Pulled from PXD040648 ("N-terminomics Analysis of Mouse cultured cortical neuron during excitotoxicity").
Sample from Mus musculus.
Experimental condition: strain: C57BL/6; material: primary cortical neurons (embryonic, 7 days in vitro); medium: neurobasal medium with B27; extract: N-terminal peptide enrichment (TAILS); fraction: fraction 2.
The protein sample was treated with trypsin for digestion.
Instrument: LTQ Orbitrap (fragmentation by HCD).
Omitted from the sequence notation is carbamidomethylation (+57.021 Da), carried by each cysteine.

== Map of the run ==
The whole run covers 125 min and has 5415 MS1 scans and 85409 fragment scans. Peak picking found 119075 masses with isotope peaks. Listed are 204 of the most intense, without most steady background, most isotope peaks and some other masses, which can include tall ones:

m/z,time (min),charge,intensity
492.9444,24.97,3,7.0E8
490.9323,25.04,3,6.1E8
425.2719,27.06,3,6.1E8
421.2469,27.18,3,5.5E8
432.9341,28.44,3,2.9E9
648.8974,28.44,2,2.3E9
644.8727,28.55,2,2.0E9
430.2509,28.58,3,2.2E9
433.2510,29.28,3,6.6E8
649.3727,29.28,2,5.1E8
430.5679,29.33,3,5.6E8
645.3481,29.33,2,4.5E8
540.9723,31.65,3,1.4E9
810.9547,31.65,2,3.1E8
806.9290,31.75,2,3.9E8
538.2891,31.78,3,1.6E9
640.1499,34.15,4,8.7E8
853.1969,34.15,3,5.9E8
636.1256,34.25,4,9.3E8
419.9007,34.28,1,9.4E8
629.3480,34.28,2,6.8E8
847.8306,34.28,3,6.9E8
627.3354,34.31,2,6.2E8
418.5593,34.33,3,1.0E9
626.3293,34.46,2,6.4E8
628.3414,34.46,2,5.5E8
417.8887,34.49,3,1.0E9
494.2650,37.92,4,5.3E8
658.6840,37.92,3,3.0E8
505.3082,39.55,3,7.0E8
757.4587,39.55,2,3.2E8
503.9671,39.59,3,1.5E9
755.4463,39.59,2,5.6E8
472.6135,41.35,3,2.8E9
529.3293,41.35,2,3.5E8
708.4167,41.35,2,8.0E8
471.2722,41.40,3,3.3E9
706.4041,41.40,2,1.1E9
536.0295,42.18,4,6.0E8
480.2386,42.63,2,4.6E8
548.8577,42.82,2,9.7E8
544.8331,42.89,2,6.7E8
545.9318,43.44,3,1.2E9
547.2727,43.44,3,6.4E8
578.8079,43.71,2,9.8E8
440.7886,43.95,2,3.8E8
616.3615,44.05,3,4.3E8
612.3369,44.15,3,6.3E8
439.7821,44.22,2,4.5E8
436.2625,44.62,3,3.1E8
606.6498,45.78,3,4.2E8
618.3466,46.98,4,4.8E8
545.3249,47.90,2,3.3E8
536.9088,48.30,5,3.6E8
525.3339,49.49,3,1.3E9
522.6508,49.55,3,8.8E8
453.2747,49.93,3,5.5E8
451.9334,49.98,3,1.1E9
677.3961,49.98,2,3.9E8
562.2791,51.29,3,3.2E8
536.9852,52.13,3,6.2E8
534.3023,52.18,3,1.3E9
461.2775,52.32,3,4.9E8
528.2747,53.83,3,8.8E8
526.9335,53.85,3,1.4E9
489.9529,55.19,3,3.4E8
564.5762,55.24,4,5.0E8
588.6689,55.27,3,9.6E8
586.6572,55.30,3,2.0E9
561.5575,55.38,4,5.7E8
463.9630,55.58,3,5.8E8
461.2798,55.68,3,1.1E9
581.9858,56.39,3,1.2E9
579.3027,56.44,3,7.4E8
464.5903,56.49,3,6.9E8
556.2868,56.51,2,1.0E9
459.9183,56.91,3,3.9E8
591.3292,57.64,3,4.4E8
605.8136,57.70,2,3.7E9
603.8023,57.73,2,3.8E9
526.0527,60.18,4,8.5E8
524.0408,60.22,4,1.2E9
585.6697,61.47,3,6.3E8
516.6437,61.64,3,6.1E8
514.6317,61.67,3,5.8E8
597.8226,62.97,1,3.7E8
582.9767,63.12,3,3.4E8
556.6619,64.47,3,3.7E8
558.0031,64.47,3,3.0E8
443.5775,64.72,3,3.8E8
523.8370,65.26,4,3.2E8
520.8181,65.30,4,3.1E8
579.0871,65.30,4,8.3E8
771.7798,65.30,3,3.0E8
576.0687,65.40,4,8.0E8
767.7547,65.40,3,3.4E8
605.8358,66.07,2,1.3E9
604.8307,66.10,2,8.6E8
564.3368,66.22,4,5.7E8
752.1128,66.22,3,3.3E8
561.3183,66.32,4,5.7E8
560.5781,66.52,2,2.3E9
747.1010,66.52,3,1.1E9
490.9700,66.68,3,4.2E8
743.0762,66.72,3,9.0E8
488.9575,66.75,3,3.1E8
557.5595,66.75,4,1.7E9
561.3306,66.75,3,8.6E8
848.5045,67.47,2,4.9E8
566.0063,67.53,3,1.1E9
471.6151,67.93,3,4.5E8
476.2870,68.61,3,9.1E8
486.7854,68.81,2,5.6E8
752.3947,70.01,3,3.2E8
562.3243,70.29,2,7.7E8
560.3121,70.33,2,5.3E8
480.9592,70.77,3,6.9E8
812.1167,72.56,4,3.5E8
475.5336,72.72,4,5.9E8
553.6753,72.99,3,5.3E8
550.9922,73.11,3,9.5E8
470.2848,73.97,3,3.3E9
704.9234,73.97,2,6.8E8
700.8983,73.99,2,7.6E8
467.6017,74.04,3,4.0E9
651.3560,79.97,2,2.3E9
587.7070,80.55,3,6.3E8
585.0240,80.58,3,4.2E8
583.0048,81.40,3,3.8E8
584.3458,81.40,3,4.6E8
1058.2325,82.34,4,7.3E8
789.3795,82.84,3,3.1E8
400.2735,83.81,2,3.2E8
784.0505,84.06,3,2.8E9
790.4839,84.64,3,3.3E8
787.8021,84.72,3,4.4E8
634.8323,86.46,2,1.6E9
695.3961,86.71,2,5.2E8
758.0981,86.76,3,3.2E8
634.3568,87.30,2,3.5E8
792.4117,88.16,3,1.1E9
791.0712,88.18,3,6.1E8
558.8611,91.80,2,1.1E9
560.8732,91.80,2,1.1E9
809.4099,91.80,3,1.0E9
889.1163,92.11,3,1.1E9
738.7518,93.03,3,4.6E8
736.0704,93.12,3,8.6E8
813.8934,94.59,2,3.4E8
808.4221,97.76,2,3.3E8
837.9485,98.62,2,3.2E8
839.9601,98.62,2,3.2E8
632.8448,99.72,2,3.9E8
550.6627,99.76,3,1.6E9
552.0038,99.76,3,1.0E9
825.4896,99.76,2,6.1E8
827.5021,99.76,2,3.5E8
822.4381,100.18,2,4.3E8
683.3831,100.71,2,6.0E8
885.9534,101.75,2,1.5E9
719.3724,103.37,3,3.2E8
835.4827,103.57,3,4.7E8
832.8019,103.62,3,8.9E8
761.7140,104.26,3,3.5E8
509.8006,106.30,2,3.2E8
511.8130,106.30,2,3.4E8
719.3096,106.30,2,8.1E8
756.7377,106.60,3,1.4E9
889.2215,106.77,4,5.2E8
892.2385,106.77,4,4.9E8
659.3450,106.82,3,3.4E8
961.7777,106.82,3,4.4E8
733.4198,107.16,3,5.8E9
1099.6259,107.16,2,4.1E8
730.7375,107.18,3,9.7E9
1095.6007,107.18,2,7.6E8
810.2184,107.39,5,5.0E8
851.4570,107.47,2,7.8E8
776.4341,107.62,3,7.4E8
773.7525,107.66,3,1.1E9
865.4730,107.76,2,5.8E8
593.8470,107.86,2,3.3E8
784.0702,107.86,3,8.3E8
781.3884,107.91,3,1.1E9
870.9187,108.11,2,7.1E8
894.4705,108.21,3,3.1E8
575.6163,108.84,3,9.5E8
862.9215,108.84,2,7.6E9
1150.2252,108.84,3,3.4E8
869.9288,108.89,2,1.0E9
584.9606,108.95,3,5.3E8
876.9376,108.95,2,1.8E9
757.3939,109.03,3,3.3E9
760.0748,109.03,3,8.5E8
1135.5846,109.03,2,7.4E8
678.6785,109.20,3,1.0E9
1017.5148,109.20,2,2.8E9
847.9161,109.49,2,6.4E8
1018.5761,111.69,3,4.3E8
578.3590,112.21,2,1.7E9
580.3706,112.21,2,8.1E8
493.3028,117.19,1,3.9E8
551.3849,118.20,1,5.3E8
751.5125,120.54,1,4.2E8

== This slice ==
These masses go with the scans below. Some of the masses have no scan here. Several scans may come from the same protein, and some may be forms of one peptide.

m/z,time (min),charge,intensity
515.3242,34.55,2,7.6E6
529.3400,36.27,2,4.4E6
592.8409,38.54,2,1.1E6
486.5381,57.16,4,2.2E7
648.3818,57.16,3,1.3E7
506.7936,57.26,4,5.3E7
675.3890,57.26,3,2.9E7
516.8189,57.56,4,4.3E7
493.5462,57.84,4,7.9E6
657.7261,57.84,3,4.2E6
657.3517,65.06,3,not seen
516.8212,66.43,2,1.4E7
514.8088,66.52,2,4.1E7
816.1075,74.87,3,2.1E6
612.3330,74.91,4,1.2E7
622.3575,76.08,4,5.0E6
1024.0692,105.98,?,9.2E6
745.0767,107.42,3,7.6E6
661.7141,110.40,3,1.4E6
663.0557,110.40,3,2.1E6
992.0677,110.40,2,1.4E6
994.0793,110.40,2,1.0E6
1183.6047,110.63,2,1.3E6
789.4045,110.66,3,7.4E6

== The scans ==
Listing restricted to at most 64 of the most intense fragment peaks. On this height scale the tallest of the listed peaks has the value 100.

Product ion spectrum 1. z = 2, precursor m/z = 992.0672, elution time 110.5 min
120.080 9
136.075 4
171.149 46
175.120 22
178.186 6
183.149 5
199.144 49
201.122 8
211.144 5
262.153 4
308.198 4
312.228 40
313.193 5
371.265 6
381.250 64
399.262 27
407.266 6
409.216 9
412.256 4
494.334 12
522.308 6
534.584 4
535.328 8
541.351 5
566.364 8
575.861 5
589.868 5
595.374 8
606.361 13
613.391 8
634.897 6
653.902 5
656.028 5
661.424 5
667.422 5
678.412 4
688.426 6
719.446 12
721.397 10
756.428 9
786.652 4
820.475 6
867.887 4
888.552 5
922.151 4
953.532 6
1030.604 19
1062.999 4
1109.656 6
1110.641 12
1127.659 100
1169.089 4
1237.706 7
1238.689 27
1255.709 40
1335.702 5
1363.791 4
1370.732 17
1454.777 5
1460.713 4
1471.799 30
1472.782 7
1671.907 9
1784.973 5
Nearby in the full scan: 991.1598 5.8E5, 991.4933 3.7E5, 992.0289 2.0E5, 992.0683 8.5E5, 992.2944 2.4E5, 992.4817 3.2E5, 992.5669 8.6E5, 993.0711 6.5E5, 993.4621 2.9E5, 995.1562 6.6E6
Sequences that fit: {"[+28.0313]-GILSITDQPPLVQAIFSR": "90%"}
From: Serine/threonine-protein phosphatase 6 regulatory ankyrin repeat subunit C (Ankrd52, Q8BTI7)
Annotated peaks: 1127.659 -> y10, 381.250 -> b4-H2O, 199.144 -> b2, 171.149 -> a2, 1255.709 -> y11, 312.228 -> b3, 1471.799 -> y13, 1238.689 -> y11-NH3, 399.262 -> b4, 175.120 -> y1, 1030.604 -> y9, 1370.732 -> y12, 606.361 -> int. PPLVQA, 1110.641 -> y10-NH3, 494.334 -> b5-H2O, 721.397 -> y6, 120.080 -> imm. F, 1671.907 -> y15, 409.216 -> y3, 201.122 -> int. LS, 595.374 -> b6-H2O, 535.328 -> int. PPLVQ, 613.391 -> b6, 1237.706 -> y11-H2O, 371.265 -> a4, 522.308 -> y4, 953.532 -> b9, 820.475 -> y7, 1109.656 -> y10-H2O, 407.266 -> int. PPLV, 183.149 -> int. PL-CO, 211.144 -> int. PL, 1784.973 -> y16, 1454.777 -> y13-NH3, 308.198 -> int. PPL, 412.256 -> int. LVQA, 262.153 -> y2

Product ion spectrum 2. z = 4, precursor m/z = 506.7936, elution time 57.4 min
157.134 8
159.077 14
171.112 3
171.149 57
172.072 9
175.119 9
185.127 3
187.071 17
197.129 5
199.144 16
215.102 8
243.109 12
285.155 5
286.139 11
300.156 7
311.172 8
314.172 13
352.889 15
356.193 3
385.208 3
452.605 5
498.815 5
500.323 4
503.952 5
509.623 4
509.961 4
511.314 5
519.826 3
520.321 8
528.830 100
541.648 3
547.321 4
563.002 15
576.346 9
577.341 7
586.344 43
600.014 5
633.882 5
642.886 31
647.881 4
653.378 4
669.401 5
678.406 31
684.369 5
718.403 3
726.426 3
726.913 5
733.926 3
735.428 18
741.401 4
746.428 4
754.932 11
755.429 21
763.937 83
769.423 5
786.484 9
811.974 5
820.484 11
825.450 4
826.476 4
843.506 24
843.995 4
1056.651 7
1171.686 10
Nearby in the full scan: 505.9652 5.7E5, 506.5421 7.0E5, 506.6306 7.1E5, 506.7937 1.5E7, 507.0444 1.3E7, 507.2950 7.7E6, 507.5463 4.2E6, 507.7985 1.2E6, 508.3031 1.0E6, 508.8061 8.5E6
Sequences that fit: {"VVDALGNAIDGK[+28.0313]GPIGSK[+28.0313]TR": "90%"}
From: ATP synthase F(1) complex subunit alpha, mitochondrial (Atp5f1a, Q03265)
Annotated peaks: 528.830 -> y10++, 763.937 -> y15++, 171.149 -> a2, 586.344 -> y11++, 642.886 -> y12++, 678.406 -> y13++, 843.506 -> y8, 755.429 -> y15-NH3++, 735.428 -> y14++, 187.071 -> int. DA, 199.144 -> b2, 352.889 -> y10+++, 159.077 -> int. DA-CO, 314.172 -> b3, 243.109 -> int. GNA, 754.932 -> y15-H2O++, 820.484 -> y16++, 286.139 -> int. VDA, 1171.686 -> y11, 175.119 -> y1, 576.346 -> y5, 172.072 -> int. GN, 786.484 -> y7, 215.102 -> int. VD, 520.321 -> y10-NH3++, 157.134 -> int. AL-CO, 300.156 -> int. DAL, 1056.651 -> y10, 577.341 -> y11-H2O++, 726.913 -> y14-NH3++, 633.882 -> y12-H2O++, 285.155 -> int. LGN, 669.401 -> y13-H2O++, 452.605 -> y13+++, 509.961 -> y15+++ M+1, 547.321 -> y16+++, 500.323 -> y9++, 826.476 -> y8-NH3, 509.623 -> y15+++, 726.426 -> y14-H2O++, 356.193 -> int. ALGN, 519.826 -> y10-H2O++, 385.208 -> b4, 185.127 -> int. AL, 171.112 -> int. LG

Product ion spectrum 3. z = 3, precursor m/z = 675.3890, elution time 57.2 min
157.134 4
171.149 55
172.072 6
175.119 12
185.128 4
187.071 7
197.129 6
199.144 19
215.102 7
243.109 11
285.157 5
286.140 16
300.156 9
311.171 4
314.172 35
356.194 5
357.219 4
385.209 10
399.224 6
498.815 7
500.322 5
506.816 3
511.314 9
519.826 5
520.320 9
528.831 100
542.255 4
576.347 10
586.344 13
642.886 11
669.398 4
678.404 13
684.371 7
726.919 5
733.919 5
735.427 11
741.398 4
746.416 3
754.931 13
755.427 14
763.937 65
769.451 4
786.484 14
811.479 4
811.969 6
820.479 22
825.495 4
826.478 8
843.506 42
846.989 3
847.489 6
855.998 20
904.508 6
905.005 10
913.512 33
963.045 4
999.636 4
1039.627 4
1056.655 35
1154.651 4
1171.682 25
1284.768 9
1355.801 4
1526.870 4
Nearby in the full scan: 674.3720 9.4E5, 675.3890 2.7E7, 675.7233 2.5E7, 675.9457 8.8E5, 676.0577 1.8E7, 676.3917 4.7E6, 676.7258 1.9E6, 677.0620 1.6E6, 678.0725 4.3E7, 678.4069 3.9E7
The same neutral mass as scan 2, in a different charge state and at about the same time. Shared peaks include that scan's y10++, y11, y11++, y12++, y13++, y14++, y15++ and y16++.
Sequences that fit: {"VVDALGNAIDGK[+28.0313]GPIGSK[+28.0313]TR": "90%"}
From: ATP synthase F(1) complex subunit alpha, mitochondrial (Atp5f1a, Q03265)
Annotated peaks: 528.831 -> y10++, 763.937 -> y15++, 171.149 -> a2, 843.506 -> y8, 314.172 -> b3, 1056.655 -> y10, 913.512 -> y18++, 1171.682 -> y11, 820.479 -> y16++, 855.998 -> y17++, 199.144 -> b2, 286.140 -> int. VDA, 755.427 -> y15-NH3++, 786.484 -> y7, 678.404 -> y13++, 754.931 -> y15-H2O++, 586.344 -> y11++, 175.119 -> y1, 735.427 -> y14++, 243.109 -> int. GNA, 642.886 -> y12++, 905.005 -> y18-NH3++, 576.347 -> y5, 385.209 -> b4, 520.320 -> y10-NH3++, 300.156 -> int. DAL, 1284.768 -> y12, 826.478 -> y8-NH3, 215.102 -> int. VD, 187.071 -> int. DA, 847.489 -> y17-NH3++, 172.072 -> int. GN, 399.224 -> int. VDAL, 904.508 -> y18-H2O++, 811.969 -> y16-NH3++, 519.826 -> y10-H2O++, 356.194 -> int. ALGN, 500.322 -> y9++, 285.157 -> int. LGN, 726.919 -> y14-NH3++, 1154.651 -> y11-NH3, 963.045 -> y19++, 1039.627 -> y10-NH3, 811.479 -> y16-H2O++, 769.451 -> y7-NH3, 1355.801 -> y13, 1526.870 -> y15, 999.636 -> y9, 157.134 -> int. AL-CO, 185.128 -> int. AL, 825.495 -> y8-H2O, 846.989 -> y17-H2O++

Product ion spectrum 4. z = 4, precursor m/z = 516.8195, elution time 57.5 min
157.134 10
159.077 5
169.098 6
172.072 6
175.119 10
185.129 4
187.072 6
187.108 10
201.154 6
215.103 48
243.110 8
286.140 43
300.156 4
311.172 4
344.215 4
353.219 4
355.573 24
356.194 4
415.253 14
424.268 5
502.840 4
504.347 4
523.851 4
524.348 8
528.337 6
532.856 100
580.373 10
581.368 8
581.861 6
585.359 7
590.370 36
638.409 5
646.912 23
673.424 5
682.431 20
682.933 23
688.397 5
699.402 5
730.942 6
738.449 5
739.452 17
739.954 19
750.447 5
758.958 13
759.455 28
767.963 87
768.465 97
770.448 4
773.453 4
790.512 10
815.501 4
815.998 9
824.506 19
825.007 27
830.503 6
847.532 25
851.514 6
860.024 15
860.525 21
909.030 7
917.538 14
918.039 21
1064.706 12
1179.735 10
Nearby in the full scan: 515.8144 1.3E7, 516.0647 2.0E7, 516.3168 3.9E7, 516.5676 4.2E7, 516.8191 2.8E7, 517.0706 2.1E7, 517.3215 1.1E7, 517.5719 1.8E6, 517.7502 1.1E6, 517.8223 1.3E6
Sequences that fit: {"[+32.0564]-VVDALGNAIDGK[+32.0564]GPIGSK[+32.0564]TR": "90%"}
From: ATP synthase F(1) complex subunit alpha, mitochondrial (Atp5f1a, Q03265)
Annotated peaks: 532.856 -> y10++, 768.465 -> y15++ M+1, 767.963 -> y15++, 215.103 -> int. VD, 286.140 -> int. VDA, 590.370 -> y11++, 759.455 -> y15-NH3++, 825.007 -> y16++ M+1, 847.532 -> y8, 355.573 -> y10+++, 646.912 -> y12++, 682.933 -> y13++ M+1, 860.525 -> y17++ M+1, 918.039 -> y18++ M+1, 682.431 -> y13++, 824.506 -> y16++, 739.954 -> y14++ M+1, 739.452 -> y14++, 860.024 -> y17++, 917.538 -> y18++, 758.958 -> y15-H2O++, 1064.706 -> y10, 187.108 -> int. VD-CO, 790.512 -> y7, 157.134 -> int. AL-CO, 175.119 -> y1, 1179.735 -> y11, 580.373 -> y5, 815.998 -> y16-NH3++, 581.368 -> y11-H2O++, 524.348 -> y10-NH3++, 243.110 -> int. GNA, 909.030 -> y18-NH3++, 187.072 -> int. DA, 581.861 -> y11-NH3++, 172.072 -> int. GN, 851.514 -> y17-NH3++, 730.942 -> y14-NH3++, 830.503 -> y8-NH3, 673.424 -> y13-H2O++, 424.268 -> y8++, 159.077 -> int. DA-CO, 523.851 -> y10-H2O++, 185.129 -> int. AL, 815.501 -> y16-H2O++, 300.156 -> int. DAL, 504.347 -> y9++, 356.194 -> int. ALGN

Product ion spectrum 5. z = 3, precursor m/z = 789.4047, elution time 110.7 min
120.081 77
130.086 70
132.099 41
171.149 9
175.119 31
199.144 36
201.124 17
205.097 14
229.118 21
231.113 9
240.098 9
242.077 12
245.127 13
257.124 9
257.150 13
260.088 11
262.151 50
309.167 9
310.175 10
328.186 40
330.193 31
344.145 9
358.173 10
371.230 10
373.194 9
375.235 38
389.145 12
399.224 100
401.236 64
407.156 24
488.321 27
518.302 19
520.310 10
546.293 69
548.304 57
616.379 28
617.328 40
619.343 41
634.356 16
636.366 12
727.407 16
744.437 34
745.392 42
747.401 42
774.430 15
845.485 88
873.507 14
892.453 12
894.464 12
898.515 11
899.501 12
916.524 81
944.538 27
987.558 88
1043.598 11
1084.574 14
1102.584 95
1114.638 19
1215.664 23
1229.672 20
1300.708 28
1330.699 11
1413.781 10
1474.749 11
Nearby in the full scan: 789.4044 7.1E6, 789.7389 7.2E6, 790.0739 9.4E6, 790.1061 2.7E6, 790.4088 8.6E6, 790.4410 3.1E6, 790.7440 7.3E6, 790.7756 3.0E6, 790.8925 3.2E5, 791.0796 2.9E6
Sequences that fit: {"[+28.0313]-EVAAFAQFGSDLDAATQQLLSR": "90%"}
From: ATP synthase F(1) complex subunit alpha, mitochondrial (Atp5f1a, Q03265)
Annotated peaks: 399.224 -> b4, 1102.584 -> y10, 845.485 -> y7, 987.558 -> y9, 916.524 -> y8, 120.081 -> imm. F, 130.086 -> a1, 546.293 -> b5, 262.151 -> y2, 745.392 -> b7, 328.186 -> b3, 617.328 -> b6, 375.235 -> y3, 744.437 -> y6, 175.119 -> y1, 616.379 -> y5, 488.321 -> y4, 407.156 -> int. FGSD, 1215.664 -> y11, 229.118 -> int. DL, 518.302 -> a5, 201.124 -> int. LS, 727.407 -> y6-NH3, 1084.574 -> y10-H2O, 205.097 -> int. FG, 257.150 -> b2, 245.127 -> y2-NH3, 242.077 -> int. GSD-H2O, 892.453 -> b8, 899.501 -> y8-NH3, 1474.749 -> y14, 260.088 -> int. GSD, 898.515 -> y8-H2O, 1330.699 -> y12, 310.175 -> b3-H2O, 371.230 -> a4, 358.173 -> int. TQQ, 344.145 -> int. DLD, 257.124 -> int. QQ

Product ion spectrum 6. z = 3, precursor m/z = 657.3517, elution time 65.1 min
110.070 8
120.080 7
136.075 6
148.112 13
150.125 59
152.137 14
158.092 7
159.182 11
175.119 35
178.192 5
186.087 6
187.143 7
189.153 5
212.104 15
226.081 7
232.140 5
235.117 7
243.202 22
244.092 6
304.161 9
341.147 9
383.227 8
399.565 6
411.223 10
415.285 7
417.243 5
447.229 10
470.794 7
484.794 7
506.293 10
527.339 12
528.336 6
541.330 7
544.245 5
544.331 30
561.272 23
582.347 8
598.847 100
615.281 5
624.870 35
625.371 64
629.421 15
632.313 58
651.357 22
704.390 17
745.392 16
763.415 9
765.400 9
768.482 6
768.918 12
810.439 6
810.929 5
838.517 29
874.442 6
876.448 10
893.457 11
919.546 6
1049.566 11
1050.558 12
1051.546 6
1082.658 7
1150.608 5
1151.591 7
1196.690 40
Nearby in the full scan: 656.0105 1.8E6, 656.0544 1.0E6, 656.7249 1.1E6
Sequences that fit: {"[+32.0564]-FTLNPNTTGVQNPHIER": "90%"}
From: Dual specificity mitogen-activated protein kinase kinase 4 (Map2k4, P47809)
Annotated peaks: 175.119 -> y1, 651.357 -> y5, 152.137 -> a1, 1049.566 -> y9, 893.457 -> y7, 447.229 -> y7++, 876.448 -> y7-NH3, 765.400 -> y6, 304.161 -> y2, 110.070 -> imm. H, 158.092 -> y1-NH3, 120.080 -> imm. F, 417.243 -> y3, 1150.608 -> y10

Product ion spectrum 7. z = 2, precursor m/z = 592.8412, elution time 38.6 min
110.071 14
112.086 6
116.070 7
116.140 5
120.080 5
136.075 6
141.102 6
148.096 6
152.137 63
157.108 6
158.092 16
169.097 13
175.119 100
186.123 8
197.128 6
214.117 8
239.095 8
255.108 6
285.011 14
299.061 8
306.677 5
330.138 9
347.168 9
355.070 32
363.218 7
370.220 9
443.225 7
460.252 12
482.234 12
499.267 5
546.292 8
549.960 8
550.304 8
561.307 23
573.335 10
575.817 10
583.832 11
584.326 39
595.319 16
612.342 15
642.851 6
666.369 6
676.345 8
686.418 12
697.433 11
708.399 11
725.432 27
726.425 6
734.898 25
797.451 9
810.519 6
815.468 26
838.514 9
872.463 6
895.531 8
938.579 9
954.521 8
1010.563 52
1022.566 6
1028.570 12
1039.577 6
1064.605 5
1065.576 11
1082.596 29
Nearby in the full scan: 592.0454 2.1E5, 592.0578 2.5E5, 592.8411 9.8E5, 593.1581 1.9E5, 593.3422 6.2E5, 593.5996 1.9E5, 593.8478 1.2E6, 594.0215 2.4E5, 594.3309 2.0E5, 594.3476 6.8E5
Sequences that fit: {"[+28.0313]-GQRELIIGDR": "90%"}
From: ATP synthase F(1) complex subunit alpha, mitochondrial (Atp5f1a, Q03265)
Annotated peaks: 175.119 -> y1, 1010.563 -> b9, 584.326 -> precursor-NH3++, 1082.596 -> y9-NH3, 725.432 -> b6, 815.468 -> y7, 595.319 -> b5-NH3, 158.092 -> y1-NH3, 612.342 -> b5, 482.234 -> b4-NH3, 686.418 -> y6, 460.252 -> y4, 583.832 -> precursor-H2O++, 697.433 -> a6, 708.399 -> b6-NH3, 573.335 -> y5, 797.451 -> y7-H2O, 370.220 -> b3, 347.168 -> y3, 330.138 -> y3-NH3, 838.514 -> b7, 895.531 -> b8, 214.117 -> b2, 186.123 -> a2, 443.225 -> y4-NH3, 363.218 -> b6++, 810.519 -> a7, 157.108 -> y1-H2O, 112.086 -> imm. R-NH3, 306.677 -> b5++, 499.267 -> b4

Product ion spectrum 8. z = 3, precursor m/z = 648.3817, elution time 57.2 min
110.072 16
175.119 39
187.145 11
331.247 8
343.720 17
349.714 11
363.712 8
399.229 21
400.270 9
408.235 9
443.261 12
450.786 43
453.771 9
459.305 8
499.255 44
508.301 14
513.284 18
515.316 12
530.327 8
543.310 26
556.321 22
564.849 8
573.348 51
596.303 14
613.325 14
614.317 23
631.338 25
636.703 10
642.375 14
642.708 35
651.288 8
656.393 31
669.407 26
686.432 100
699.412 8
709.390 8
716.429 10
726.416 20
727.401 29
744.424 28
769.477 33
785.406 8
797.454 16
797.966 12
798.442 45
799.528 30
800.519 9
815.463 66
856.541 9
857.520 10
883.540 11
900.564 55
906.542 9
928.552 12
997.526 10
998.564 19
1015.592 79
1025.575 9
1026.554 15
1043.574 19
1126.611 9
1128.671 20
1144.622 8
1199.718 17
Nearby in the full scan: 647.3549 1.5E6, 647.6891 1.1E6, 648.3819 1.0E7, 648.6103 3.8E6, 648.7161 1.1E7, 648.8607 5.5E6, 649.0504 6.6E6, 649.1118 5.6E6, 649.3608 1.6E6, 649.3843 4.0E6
Sequences that fit: {"QTGK[+28.0313]TSIAIDTIINQK[+28.0313]R": "85%", "none of these": "15%"}
From: ATP synthase F(1) complex subunit alpha, mitochondrial (Atp5f1a, Q03265)
Annotated peaks: 686.432 -> y5, 1015.592 -> y8, 815.463 -> b8, 900.564 -> y7, 573.348 -> y4, 798.442 -> b8-NH3, 450.786 -> y7++, 175.119 -> y1, 642.708 -> precursor-NH3+++, 727.401 -> b7-NH3, 744.424 -> b7, 669.407 -> y5-NH3, 631.338 -> b6, 614.317 -> b6-NH3, 556.321 -> y4-NH3, 399.229 -> b8-H2O++, 726.416 -> b7-H2O, 1128.671 -> y9, 1043.574 -> b10, 998.564 -> y8-NH3, 513.284 -> b10-H2O++, 1199.718 -> y10, 343.720 -> y5++, 797.454 -> b8-H2O, 1026.554 -> b10-NH3, 508.301 -> y8++, 613.325 -> b6-H2O, 642.375 -> precursor-H2O+++, 928.552 -> b9, 443.261 -> b4, 883.540 -> y7-NH3, 857.520 -> y15++, 716.429 -> a7, 1126.611 -> b11-H2O, 1025.575 -> b10-H2O, 408.235 -> b8++, 331.247 -> y2, 459.305 -> y3, 363.712 -> b7-H2O++, 1144.622 -> b11

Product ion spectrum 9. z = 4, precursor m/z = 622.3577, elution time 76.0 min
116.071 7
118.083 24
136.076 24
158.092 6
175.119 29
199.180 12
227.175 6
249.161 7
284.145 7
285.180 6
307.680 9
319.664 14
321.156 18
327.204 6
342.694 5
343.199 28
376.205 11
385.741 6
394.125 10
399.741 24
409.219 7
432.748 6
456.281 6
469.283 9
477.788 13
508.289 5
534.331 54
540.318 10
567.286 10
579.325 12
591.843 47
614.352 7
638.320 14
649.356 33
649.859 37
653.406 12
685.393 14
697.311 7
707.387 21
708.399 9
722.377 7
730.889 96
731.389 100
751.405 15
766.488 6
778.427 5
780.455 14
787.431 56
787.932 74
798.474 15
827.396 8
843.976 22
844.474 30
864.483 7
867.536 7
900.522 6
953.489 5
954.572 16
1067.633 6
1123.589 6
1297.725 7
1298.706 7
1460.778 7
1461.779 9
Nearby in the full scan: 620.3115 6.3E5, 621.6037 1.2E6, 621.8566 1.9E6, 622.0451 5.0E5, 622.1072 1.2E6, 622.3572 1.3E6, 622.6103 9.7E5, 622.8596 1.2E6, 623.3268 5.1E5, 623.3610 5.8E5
Sequences that fit: {"[+32.0564]-DNGK[+32.0564]HALIIYDDLSK[+32.0564]QAVAYR": "90%"}
From: ATP synthase F(1) complex subunit alpha, mitochondrial (Atp5f1a, Q03265)
Annotated peaks: 731.389 -> y12++ M+1, 730.889 -> y12++, 787.932 -> y13++ M+1, 787.431 -> y13++, 534.331 -> y9++, 591.843 -> y10++, 649.859 -> y11++ M+1, 649.356 -> y11++, 844.474 -> y14++ M+1, 175.119 -> y1, 136.076 -> imm. Y, 843.976 -> y14++, 707.387 -> y6, 321.156 -> y2-NH3, 954.572 -> y8, 780.455 -> y20+++, 477.788 -> y8++, 579.325 -> y5, 199.180 -> int. LI-CO, 394.125 -> int. YDD, 1461.779 -> y12 M+1, 469.283 -> int. NGK[+32.0564]H, 722.377 -> y12-NH3++, 409.219 -> y3, 1460.778 -> y12, 867.536 -> y7, 900.522 -> y15++, 158.092 -> y1-NH3, 227.175 -> int. LI, 508.289 -> y4, 778.427 -> y13-H2O++

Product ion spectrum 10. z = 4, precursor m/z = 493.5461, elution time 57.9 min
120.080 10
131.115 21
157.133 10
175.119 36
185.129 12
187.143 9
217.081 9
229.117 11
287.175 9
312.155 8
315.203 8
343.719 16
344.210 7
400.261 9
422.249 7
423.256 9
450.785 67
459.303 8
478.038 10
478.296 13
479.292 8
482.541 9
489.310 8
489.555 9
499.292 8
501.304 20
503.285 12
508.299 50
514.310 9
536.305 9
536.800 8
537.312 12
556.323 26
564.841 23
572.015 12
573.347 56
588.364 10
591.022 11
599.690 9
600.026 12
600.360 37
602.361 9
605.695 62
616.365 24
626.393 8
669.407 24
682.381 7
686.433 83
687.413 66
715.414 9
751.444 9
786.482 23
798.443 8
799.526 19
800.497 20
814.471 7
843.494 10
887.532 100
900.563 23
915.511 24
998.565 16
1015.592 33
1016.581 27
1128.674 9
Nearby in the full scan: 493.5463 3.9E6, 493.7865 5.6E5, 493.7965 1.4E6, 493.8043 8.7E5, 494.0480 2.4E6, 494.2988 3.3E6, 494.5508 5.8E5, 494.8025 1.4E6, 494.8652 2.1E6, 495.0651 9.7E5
Relative to scan 8, the neutral mass is about 28.03 Da heavier. Recurring here: that scan's y4, y5, y5++, y7, y7++, y8, y8++ and y9. Shifted by that mass, divided by the ion's charge: scan 8's b8 to 843.494, b8++ to 422.249.
Sequences that fit: {"[+28.0313]-QTGK[+28.0313]TSIAIDTIINQK[+28.0313]R": "90%"}
From: ATP synthase F(1) complex subunit alpha, mitochondrial (Atp5f1a, Q03265)
Annotated peaks: 686.433 -> y5, 450.785 -> y7++, 605.695 -> y16+++, 573.347 -> y4, 508.299 -> y8++, 600.360 -> y10++, 175.119 -> y1, 1015.592 -> y8, 556.323 -> y4-NH3, 669.407 -> y5-NH3, 900.563 -> y7, 564.841 -> y9++, 343.719 -> y5++, 998.565 -> y8-NH3, 185.129 -> int. IA, 572.015 -> y15+++, 600.026 -> b16+++ M+1, 229.117 -> int. ID, 157.133 -> int. IA-CO, 843.494 -> b8, 599.690 -> b16+++, 287.175 -> y4++, 536.305 -> b10++, 400.261 -> y6++, 217.081 -> int. DT, 1128.674 -> y9, 459.303 -> y3, 315.203 -> int. TGK[+28.0313], 499.292 -> y8-H2O++, 422.249 -> b8++

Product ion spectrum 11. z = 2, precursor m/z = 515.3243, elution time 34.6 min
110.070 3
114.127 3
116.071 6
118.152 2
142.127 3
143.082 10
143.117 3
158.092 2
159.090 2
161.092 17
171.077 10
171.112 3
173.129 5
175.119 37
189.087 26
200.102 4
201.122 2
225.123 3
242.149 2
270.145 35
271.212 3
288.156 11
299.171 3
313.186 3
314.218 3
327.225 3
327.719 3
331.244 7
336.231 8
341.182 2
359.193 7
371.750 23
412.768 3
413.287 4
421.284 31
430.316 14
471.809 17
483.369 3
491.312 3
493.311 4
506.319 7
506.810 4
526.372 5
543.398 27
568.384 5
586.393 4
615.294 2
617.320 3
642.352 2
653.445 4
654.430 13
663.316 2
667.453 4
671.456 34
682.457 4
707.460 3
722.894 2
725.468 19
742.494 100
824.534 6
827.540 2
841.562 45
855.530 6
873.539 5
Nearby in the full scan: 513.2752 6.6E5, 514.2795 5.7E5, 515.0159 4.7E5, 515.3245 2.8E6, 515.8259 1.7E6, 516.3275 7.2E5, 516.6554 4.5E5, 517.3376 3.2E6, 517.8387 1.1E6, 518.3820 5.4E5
Sequences that fit: {"STVAQLVK[+28.0313]R": "90%"}
From: ATP synthase F(1) complex subunit alpha, mitochondrial (Atp5f1a, Q03265)
Annotated peaks: 742.494 -> y6, 841.562 -> y7, 175.119 -> y1, 270.145 -> b3-H2O, 671.456 -> y5, 421.284 -> y7++, 543.398 -> y4, 189.087 -> b2, 371.750 -> y6++, 725.468 -> y6-NH3, 471.809 -> y8++, 161.092 -> a2, 430.316 -> y3, 654.430 -> y5-NH3, 288.156 -> b3, 171.077 -> b2-H2O, 336.231 -> y5++, 331.244 -> y2, 506.319 -> precursor-H2O++, 359.193 -> b4, 824.534 -> y7-NH3, 855.530 -> b8, 173.129 -> int. TV-CO, 526.372 -> y4-NH3, 413.287 -> y3-NH3, 200.102 -> int. AQ, 506.810 -> precursor-NH3++, 313.186 -> int. AQL, 327.719 -> y5-NH3++, 171.112 -> int. VA, 299.171 -> int. VAQ, 314.218 -> y2-NH3, 143.117 -> int. VA-CO, 412.768 -> y7-NH3++, 201.122 -> int. TV, 242.149 -> int. QL, 341.182 -> b4-H2O, 827.540 -> a8, 158.092 -> y1-NH3

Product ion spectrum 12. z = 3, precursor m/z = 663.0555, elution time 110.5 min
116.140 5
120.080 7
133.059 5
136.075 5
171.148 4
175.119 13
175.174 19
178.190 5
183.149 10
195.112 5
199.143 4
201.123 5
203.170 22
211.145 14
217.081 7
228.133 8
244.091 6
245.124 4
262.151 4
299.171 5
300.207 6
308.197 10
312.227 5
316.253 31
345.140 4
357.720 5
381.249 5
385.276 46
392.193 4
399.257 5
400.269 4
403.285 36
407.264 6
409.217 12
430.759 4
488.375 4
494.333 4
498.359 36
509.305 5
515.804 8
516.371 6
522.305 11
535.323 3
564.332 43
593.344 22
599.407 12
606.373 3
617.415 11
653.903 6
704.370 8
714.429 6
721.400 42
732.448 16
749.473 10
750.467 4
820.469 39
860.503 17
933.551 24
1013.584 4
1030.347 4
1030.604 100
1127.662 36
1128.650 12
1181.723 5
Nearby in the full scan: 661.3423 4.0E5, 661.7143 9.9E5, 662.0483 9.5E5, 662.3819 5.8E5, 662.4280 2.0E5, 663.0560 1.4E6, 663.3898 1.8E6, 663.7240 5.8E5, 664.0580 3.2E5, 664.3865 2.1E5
Relative to scan 1, this peptide measures about 4.02 Da heavier. Shared peaks include scan 1's y1, y2, y3, y4, y6, y7, y9 and y10. Moved by the same mass: that scan's b2 to 203.170, b3 to 316.253, b4 to 403.285, b6 to 617.415.
Sequences that fit: {"[+32.0564]-GILSITDQPPLVQAIFSR": "90%"}
From: Serine/threonine-protein phosphatase 6 regulatory ankyrin repeat subunit C (Ankrd52, Q8BTI7)
Annotated peaks: 1030.604 -> y9, 385.276 -> b4-H2O, 564.332 -> y10++, 721.400 -> y6, 820.469 -> y7, 498.359 -> b5-H2O, 403.285 -> b4, 1127.662 -> y10, 316.253 -> b3, 933.551 -> y8, 203.170 -> b2, 593.344 -> y5, 175.174 -> a2, 860.503 -> b8, 732.448 -> b7, 211.145 -> int. PL, 175.119 -> y1, 599.407 -> b6-H2O, 409.217 -> y3, 617.415 -> b6, 522.305 -> y4, 308.197 -> int. PPL, 183.149 -> int. PL-CO, 515.804 -> y9++, 704.370 -> y6-NH3, 228.133 -> int. VQ, 217.081 -> int. TD, 120.080 -> imm. F, 244.091 -> int. DQ, 407.264 -> int. PPLV, 714.429 -> b7-H2O, 516.371 -> b5, 509.305 -> int. PLVQA, 299.171 -> int. VQA, 201.123 -> int. LS, 195.112 -> int. PP, 488.375 -> a5, 392.193 -> y3-NH3, 1013.584 -> y9-NH3, 262.151 -> y2, 245.124 -> y2-NH3, 345.140 -> int. TDQ, 535.323 -> int. PPLVQ

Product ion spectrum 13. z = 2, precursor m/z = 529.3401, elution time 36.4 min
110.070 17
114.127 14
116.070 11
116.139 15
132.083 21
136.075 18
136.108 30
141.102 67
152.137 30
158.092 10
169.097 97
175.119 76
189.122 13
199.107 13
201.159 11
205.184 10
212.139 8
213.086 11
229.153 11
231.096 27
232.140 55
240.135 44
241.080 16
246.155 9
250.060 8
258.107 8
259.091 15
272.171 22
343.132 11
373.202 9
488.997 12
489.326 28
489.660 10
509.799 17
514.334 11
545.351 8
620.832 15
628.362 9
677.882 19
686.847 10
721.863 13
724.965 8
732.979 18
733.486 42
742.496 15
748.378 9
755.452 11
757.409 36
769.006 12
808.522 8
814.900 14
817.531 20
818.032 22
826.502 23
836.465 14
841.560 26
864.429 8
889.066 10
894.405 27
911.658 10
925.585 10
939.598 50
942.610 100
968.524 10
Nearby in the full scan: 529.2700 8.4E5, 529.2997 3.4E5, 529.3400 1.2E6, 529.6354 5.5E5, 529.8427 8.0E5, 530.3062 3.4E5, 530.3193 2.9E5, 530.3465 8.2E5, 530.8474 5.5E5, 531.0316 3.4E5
Compared with scan 11, this peptide measures about 28.03 Da heavier. Shared peaks include that scan's y1, y6 and y7.
Sequences that fit: {"[+28.0313]-STVAQLVK[+28.0313]R": "90%"}
From: ATP synthase F(1) complex subunit alpha, mitochondrial (Atp5f1a, Q03265)
Annotated peaks: 942.610 -> y8, 175.119 -> y1, 841.560 -> y7, 742.496 -> y6, 199.107 -> b2-H2O, 189.122 -> a2, 116.070 -> b1, 925.585 -> y8-NH3, 158.092 -> y1-NH3, 628.362 -> b6

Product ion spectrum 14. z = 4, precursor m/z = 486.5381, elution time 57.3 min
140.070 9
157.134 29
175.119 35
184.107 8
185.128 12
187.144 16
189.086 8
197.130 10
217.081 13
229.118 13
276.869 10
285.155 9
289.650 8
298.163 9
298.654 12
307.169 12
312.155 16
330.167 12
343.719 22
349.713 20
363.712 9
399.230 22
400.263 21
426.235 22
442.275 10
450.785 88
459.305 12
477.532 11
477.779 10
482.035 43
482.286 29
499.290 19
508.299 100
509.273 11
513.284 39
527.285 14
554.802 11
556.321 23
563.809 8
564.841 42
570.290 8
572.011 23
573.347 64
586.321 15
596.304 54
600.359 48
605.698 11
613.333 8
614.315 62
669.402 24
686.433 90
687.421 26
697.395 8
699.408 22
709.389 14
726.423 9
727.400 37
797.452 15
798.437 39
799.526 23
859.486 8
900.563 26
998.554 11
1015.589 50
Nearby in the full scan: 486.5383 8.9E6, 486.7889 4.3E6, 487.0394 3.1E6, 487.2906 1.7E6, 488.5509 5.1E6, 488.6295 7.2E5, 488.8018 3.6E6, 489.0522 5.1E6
Same neutral mass as scan 8, at another charge and at about the same time. Shared peaks include scan 8's y3, y4, y5, y5++, y7, y7++, y8 and y8++.
Sequences that fit: {"QTGK[+28.0313]TSIAIDTIINQK[+28.0313]R": "85%", "none of these": "15%"}
From: ATP synthase F(1) complex subunit alpha, mitochondrial (Atp5f1a, Q03265)
Annotated peaks: 508.299 -> y8++, 686.433 -> y5, 450.785 -> y7++, 573.347 -> y4, 614.315 -> b6-NH3, 1015.589 -> y8, 600.359 -> y10++, 482.035 -> precursor-H2O++++, 564.841 -> y9++, 798.437 -> b8-NH3, 513.284 -> b10-H2O++, 727.400 -> b7-NH3, 175.119 -> y1, 482.286 -> precursor-NH3++++, 157.134 -> int. IA-CO, 900.563 -> y7, 669.402 -> y5-NH3, 556.321 -> y4-NH3, 572.011 -> y15+++, 426.235 -> b4-NH3, 399.230 -> b8-H2O++, 343.719 -> y5++, 400.263 -> y6++, 499.290 -> y8-H2O++, 312.155 -> int. IDT-H2O, 797.452 -> b8-H2O, 527.285 -> b5-NH3, 217.081 -> int. DT, 229.118 -> int. ID, 459.305 -> y3, 330.167 -> int. IDT, 185.128 -> int. IA, 307.169 -> b6-H2O++, 605.698 -> y16+++, 442.275 -> y3-NH3, 363.712 -> b7-H2O++, 613.333 -> b6-H2O, 563.809 -> b11-H2O++, 189.086 -> int. TS

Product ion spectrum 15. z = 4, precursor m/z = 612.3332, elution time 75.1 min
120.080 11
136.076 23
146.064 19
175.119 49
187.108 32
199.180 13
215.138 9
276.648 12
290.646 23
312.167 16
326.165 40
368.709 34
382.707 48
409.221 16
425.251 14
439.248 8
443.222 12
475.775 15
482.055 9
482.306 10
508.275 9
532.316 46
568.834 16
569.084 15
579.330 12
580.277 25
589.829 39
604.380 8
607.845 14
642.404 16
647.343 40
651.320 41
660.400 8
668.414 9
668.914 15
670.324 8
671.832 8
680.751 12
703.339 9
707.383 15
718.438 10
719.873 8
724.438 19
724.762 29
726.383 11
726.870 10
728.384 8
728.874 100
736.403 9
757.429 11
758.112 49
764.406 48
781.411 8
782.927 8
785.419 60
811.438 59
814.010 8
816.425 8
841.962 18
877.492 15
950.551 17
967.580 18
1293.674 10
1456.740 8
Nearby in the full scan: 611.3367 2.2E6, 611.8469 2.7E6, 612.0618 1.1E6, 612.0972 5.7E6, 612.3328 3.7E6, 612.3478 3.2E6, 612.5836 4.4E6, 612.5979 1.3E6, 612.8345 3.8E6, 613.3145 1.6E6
Compared with scan 9, this peptide measures about 40.10 Da lighter. The peaks in common include scan 9's y1, y3, y5 and y6.
Sequences that fit: {"DNGK[+28.0313]HALIIYDDLSK[+28.0313]QAVAYR": "85%", "none of these": "15%"}
From: ATP synthase F(1) complex subunit alpha, mitochondrial (Atp5f1a, Q03265)
Annotated peaks: 728.874 -> y12++, 785.419 -> y13++, 175.119 -> y1, 764.406 -> b7, 382.707 -> b7++, 532.316 -> y9++, 651.320 -> b6, 647.343 -> y11++, 326.165 -> b6++, 589.829 -> y10++, 290.646 -> b5++, 136.076 -> imm. Y, 841.962 -> y14++, 950.551 -> y8, 409.221 -> y3, 707.383 -> y6, 877.492 -> b8, 475.775 -> y8++, 443.222 -> b4, 579.330 -> y5, 1293.674 -> y11, 439.248 -> b8++, 719.873 -> y12-H2O++, 1456.740 -> y12

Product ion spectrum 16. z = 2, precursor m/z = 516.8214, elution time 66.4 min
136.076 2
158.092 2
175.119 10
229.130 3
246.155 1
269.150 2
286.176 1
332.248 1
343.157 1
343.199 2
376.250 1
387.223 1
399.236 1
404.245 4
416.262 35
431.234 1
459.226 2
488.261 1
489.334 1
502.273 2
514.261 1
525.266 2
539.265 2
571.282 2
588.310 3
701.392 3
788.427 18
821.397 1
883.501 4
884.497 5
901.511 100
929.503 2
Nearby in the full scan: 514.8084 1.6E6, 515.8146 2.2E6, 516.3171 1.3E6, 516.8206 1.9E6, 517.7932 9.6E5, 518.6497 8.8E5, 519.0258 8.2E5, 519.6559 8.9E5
Sequences that fit: {"[+32.0564]-VLSIGDGIAR": "90%"}
From: ATP synthase F(1) complex subunit alpha, mitochondrial (Atp5f1a, Q03265)
Annotated peaks: 901.511 -> y9, 416.262 -> y4, 788.427 -> y8, 175.119 -> y1, 883.501 -> y9-H2O, 588.310 -> y6, 229.130 -> y2-NH3, 701.392 -> y7, 571.282 -> y6-NH3, 158.092 -> y1-NH3, 246.155 -> y2, 399.236 -> y4-NH3, 332.248 -> b3, 514.261 -> y5-NH3

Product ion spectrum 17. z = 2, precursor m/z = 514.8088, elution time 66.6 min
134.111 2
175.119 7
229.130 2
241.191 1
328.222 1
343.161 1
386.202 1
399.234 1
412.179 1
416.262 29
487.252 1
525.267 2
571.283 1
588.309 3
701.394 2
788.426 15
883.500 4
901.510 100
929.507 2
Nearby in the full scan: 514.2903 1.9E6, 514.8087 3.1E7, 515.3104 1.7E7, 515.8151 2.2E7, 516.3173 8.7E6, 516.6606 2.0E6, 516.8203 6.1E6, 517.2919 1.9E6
Compared with scan 16, the neutral mass is about 4.03 Da lighter. The peaks in common include that scan's y1, y4, y6, y7, y8 and y9. Shifted by that mass: scan 16's b3 to 328.222.
Sequences that fit: {"[+28.0313]-VLSIGDGIAR": "90%"}
From: ATP synthase F(1) complex subunit alpha, mitochondrial (Atp5f1a, Q03265)
Annotated peaks: 901.510 -> y9, 416.262 -> y4, 788.426 -> y8, 175.119 -> y1, 883.500 -> y9-H2O, 588.309 -> y6, 229.130 -> y2-NH3, 701.394 -> y7, 328.222 -> b3, 386.202 -> y8-NH3++, 399.234 -> y4-NH3, 571.283 -> y6-NH3, 241.191 -> b2, 343.161 -> int. IGDG

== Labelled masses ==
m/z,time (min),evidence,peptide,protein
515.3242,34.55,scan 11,STVAQLVK[+28.0313]R,Atp5f1a
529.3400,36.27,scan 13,[+28.0313]-STVAQLVK[+28.0313]R,Atp5f1a
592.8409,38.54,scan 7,[+28.0313]-GQRELIIGDR,Atp5f1a
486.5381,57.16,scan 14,QTGK[+28.0313]TSIAIDTIINQK[+28.0313]R,Atp5f1a
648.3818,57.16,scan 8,QTGK[+28.0313]TSIAIDTIINQK[+28.0313]R,Atp5f1a
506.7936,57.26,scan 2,VVDALGNAIDGK[+28.0313]GPIGSK[+28.0313]TR,Atp5f1a
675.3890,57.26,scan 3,VVDALGNAIDGK[+28.0313]GPIGSK[+28.0313]TR,Atp5f1a
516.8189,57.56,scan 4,[+32.0564]-VVDALGNAIDGK[+32.0564]GPIGSK[+32.0564]TR,Atp5f1a
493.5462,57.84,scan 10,[+28.0313]-QTGK[+28.0313]TSIAIDTIINQK[+28.0313]R,Atp5f1a
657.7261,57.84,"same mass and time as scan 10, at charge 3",[+28.0313]-QTGK[+28.0313]TSIAIDTIINQK[+28.0313]R,Atp5f1a
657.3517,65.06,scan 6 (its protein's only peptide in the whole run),[+32.0564]-FTLNPNTTGVQNPHIER,Map2k4 (rests on one peptide)
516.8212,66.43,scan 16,[+32.0564]-VLSIGDGIAR,Atp5f1a
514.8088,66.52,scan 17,[+28.0313]-VLSIGDGIAR,Atp5f1a
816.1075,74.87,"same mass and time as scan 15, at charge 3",DNGK[+28.0313]HALIIYDDLSK[+28.0313]QAVAYR,Atp5f1a
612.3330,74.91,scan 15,DNGK[+28.0313]HALIIYDDLSK[+28.0313]QAVAYR,Atp5f1a
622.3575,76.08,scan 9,[+32.0564]-DNGK[+32.0564]HALIIYDDLSK[+32.0564]QAVAYR,Atp5f1a
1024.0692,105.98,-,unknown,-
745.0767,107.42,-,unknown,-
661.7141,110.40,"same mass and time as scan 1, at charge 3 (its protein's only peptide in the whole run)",[+28.0313]-GILSITDQPPLVQAIFSR,Ankrd52 (rests on one peptide)
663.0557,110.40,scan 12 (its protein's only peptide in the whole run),[+32.0564]-GILSITDQPPLVQAIFSR,Ankrd52 (rests on one peptide)
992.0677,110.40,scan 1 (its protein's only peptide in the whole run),[+28.0313]-GILSITDQPPLVQAIFSR,Ankrd52 (rests on one peptide)
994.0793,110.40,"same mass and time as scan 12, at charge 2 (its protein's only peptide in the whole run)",[+32.0564]-GILSITDQPPLVQAIFSR,Ankrd52 (rests on one peptide)
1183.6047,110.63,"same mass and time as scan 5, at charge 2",[+28.0313]-EVAAFAQFGSDLDAATQQLLSR,Atp5f1a
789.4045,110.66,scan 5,[+28.0313]-EVAAFAQFGSDLDAATQQLLSR,Atp5f1a

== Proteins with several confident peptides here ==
- Scans 2, 3, 4, 5, 7, 8, 9, 10, 11, 13, 14, 15, 16 and 17: 7 peptides of ATP synthase F(1) complex subunit alpha, mitochondrial (Atp5f1a, Q03265). These scans cover residues 74-83, 150-169, 205-231, 254-262, 302-322 and 442-463 of its 553 residues.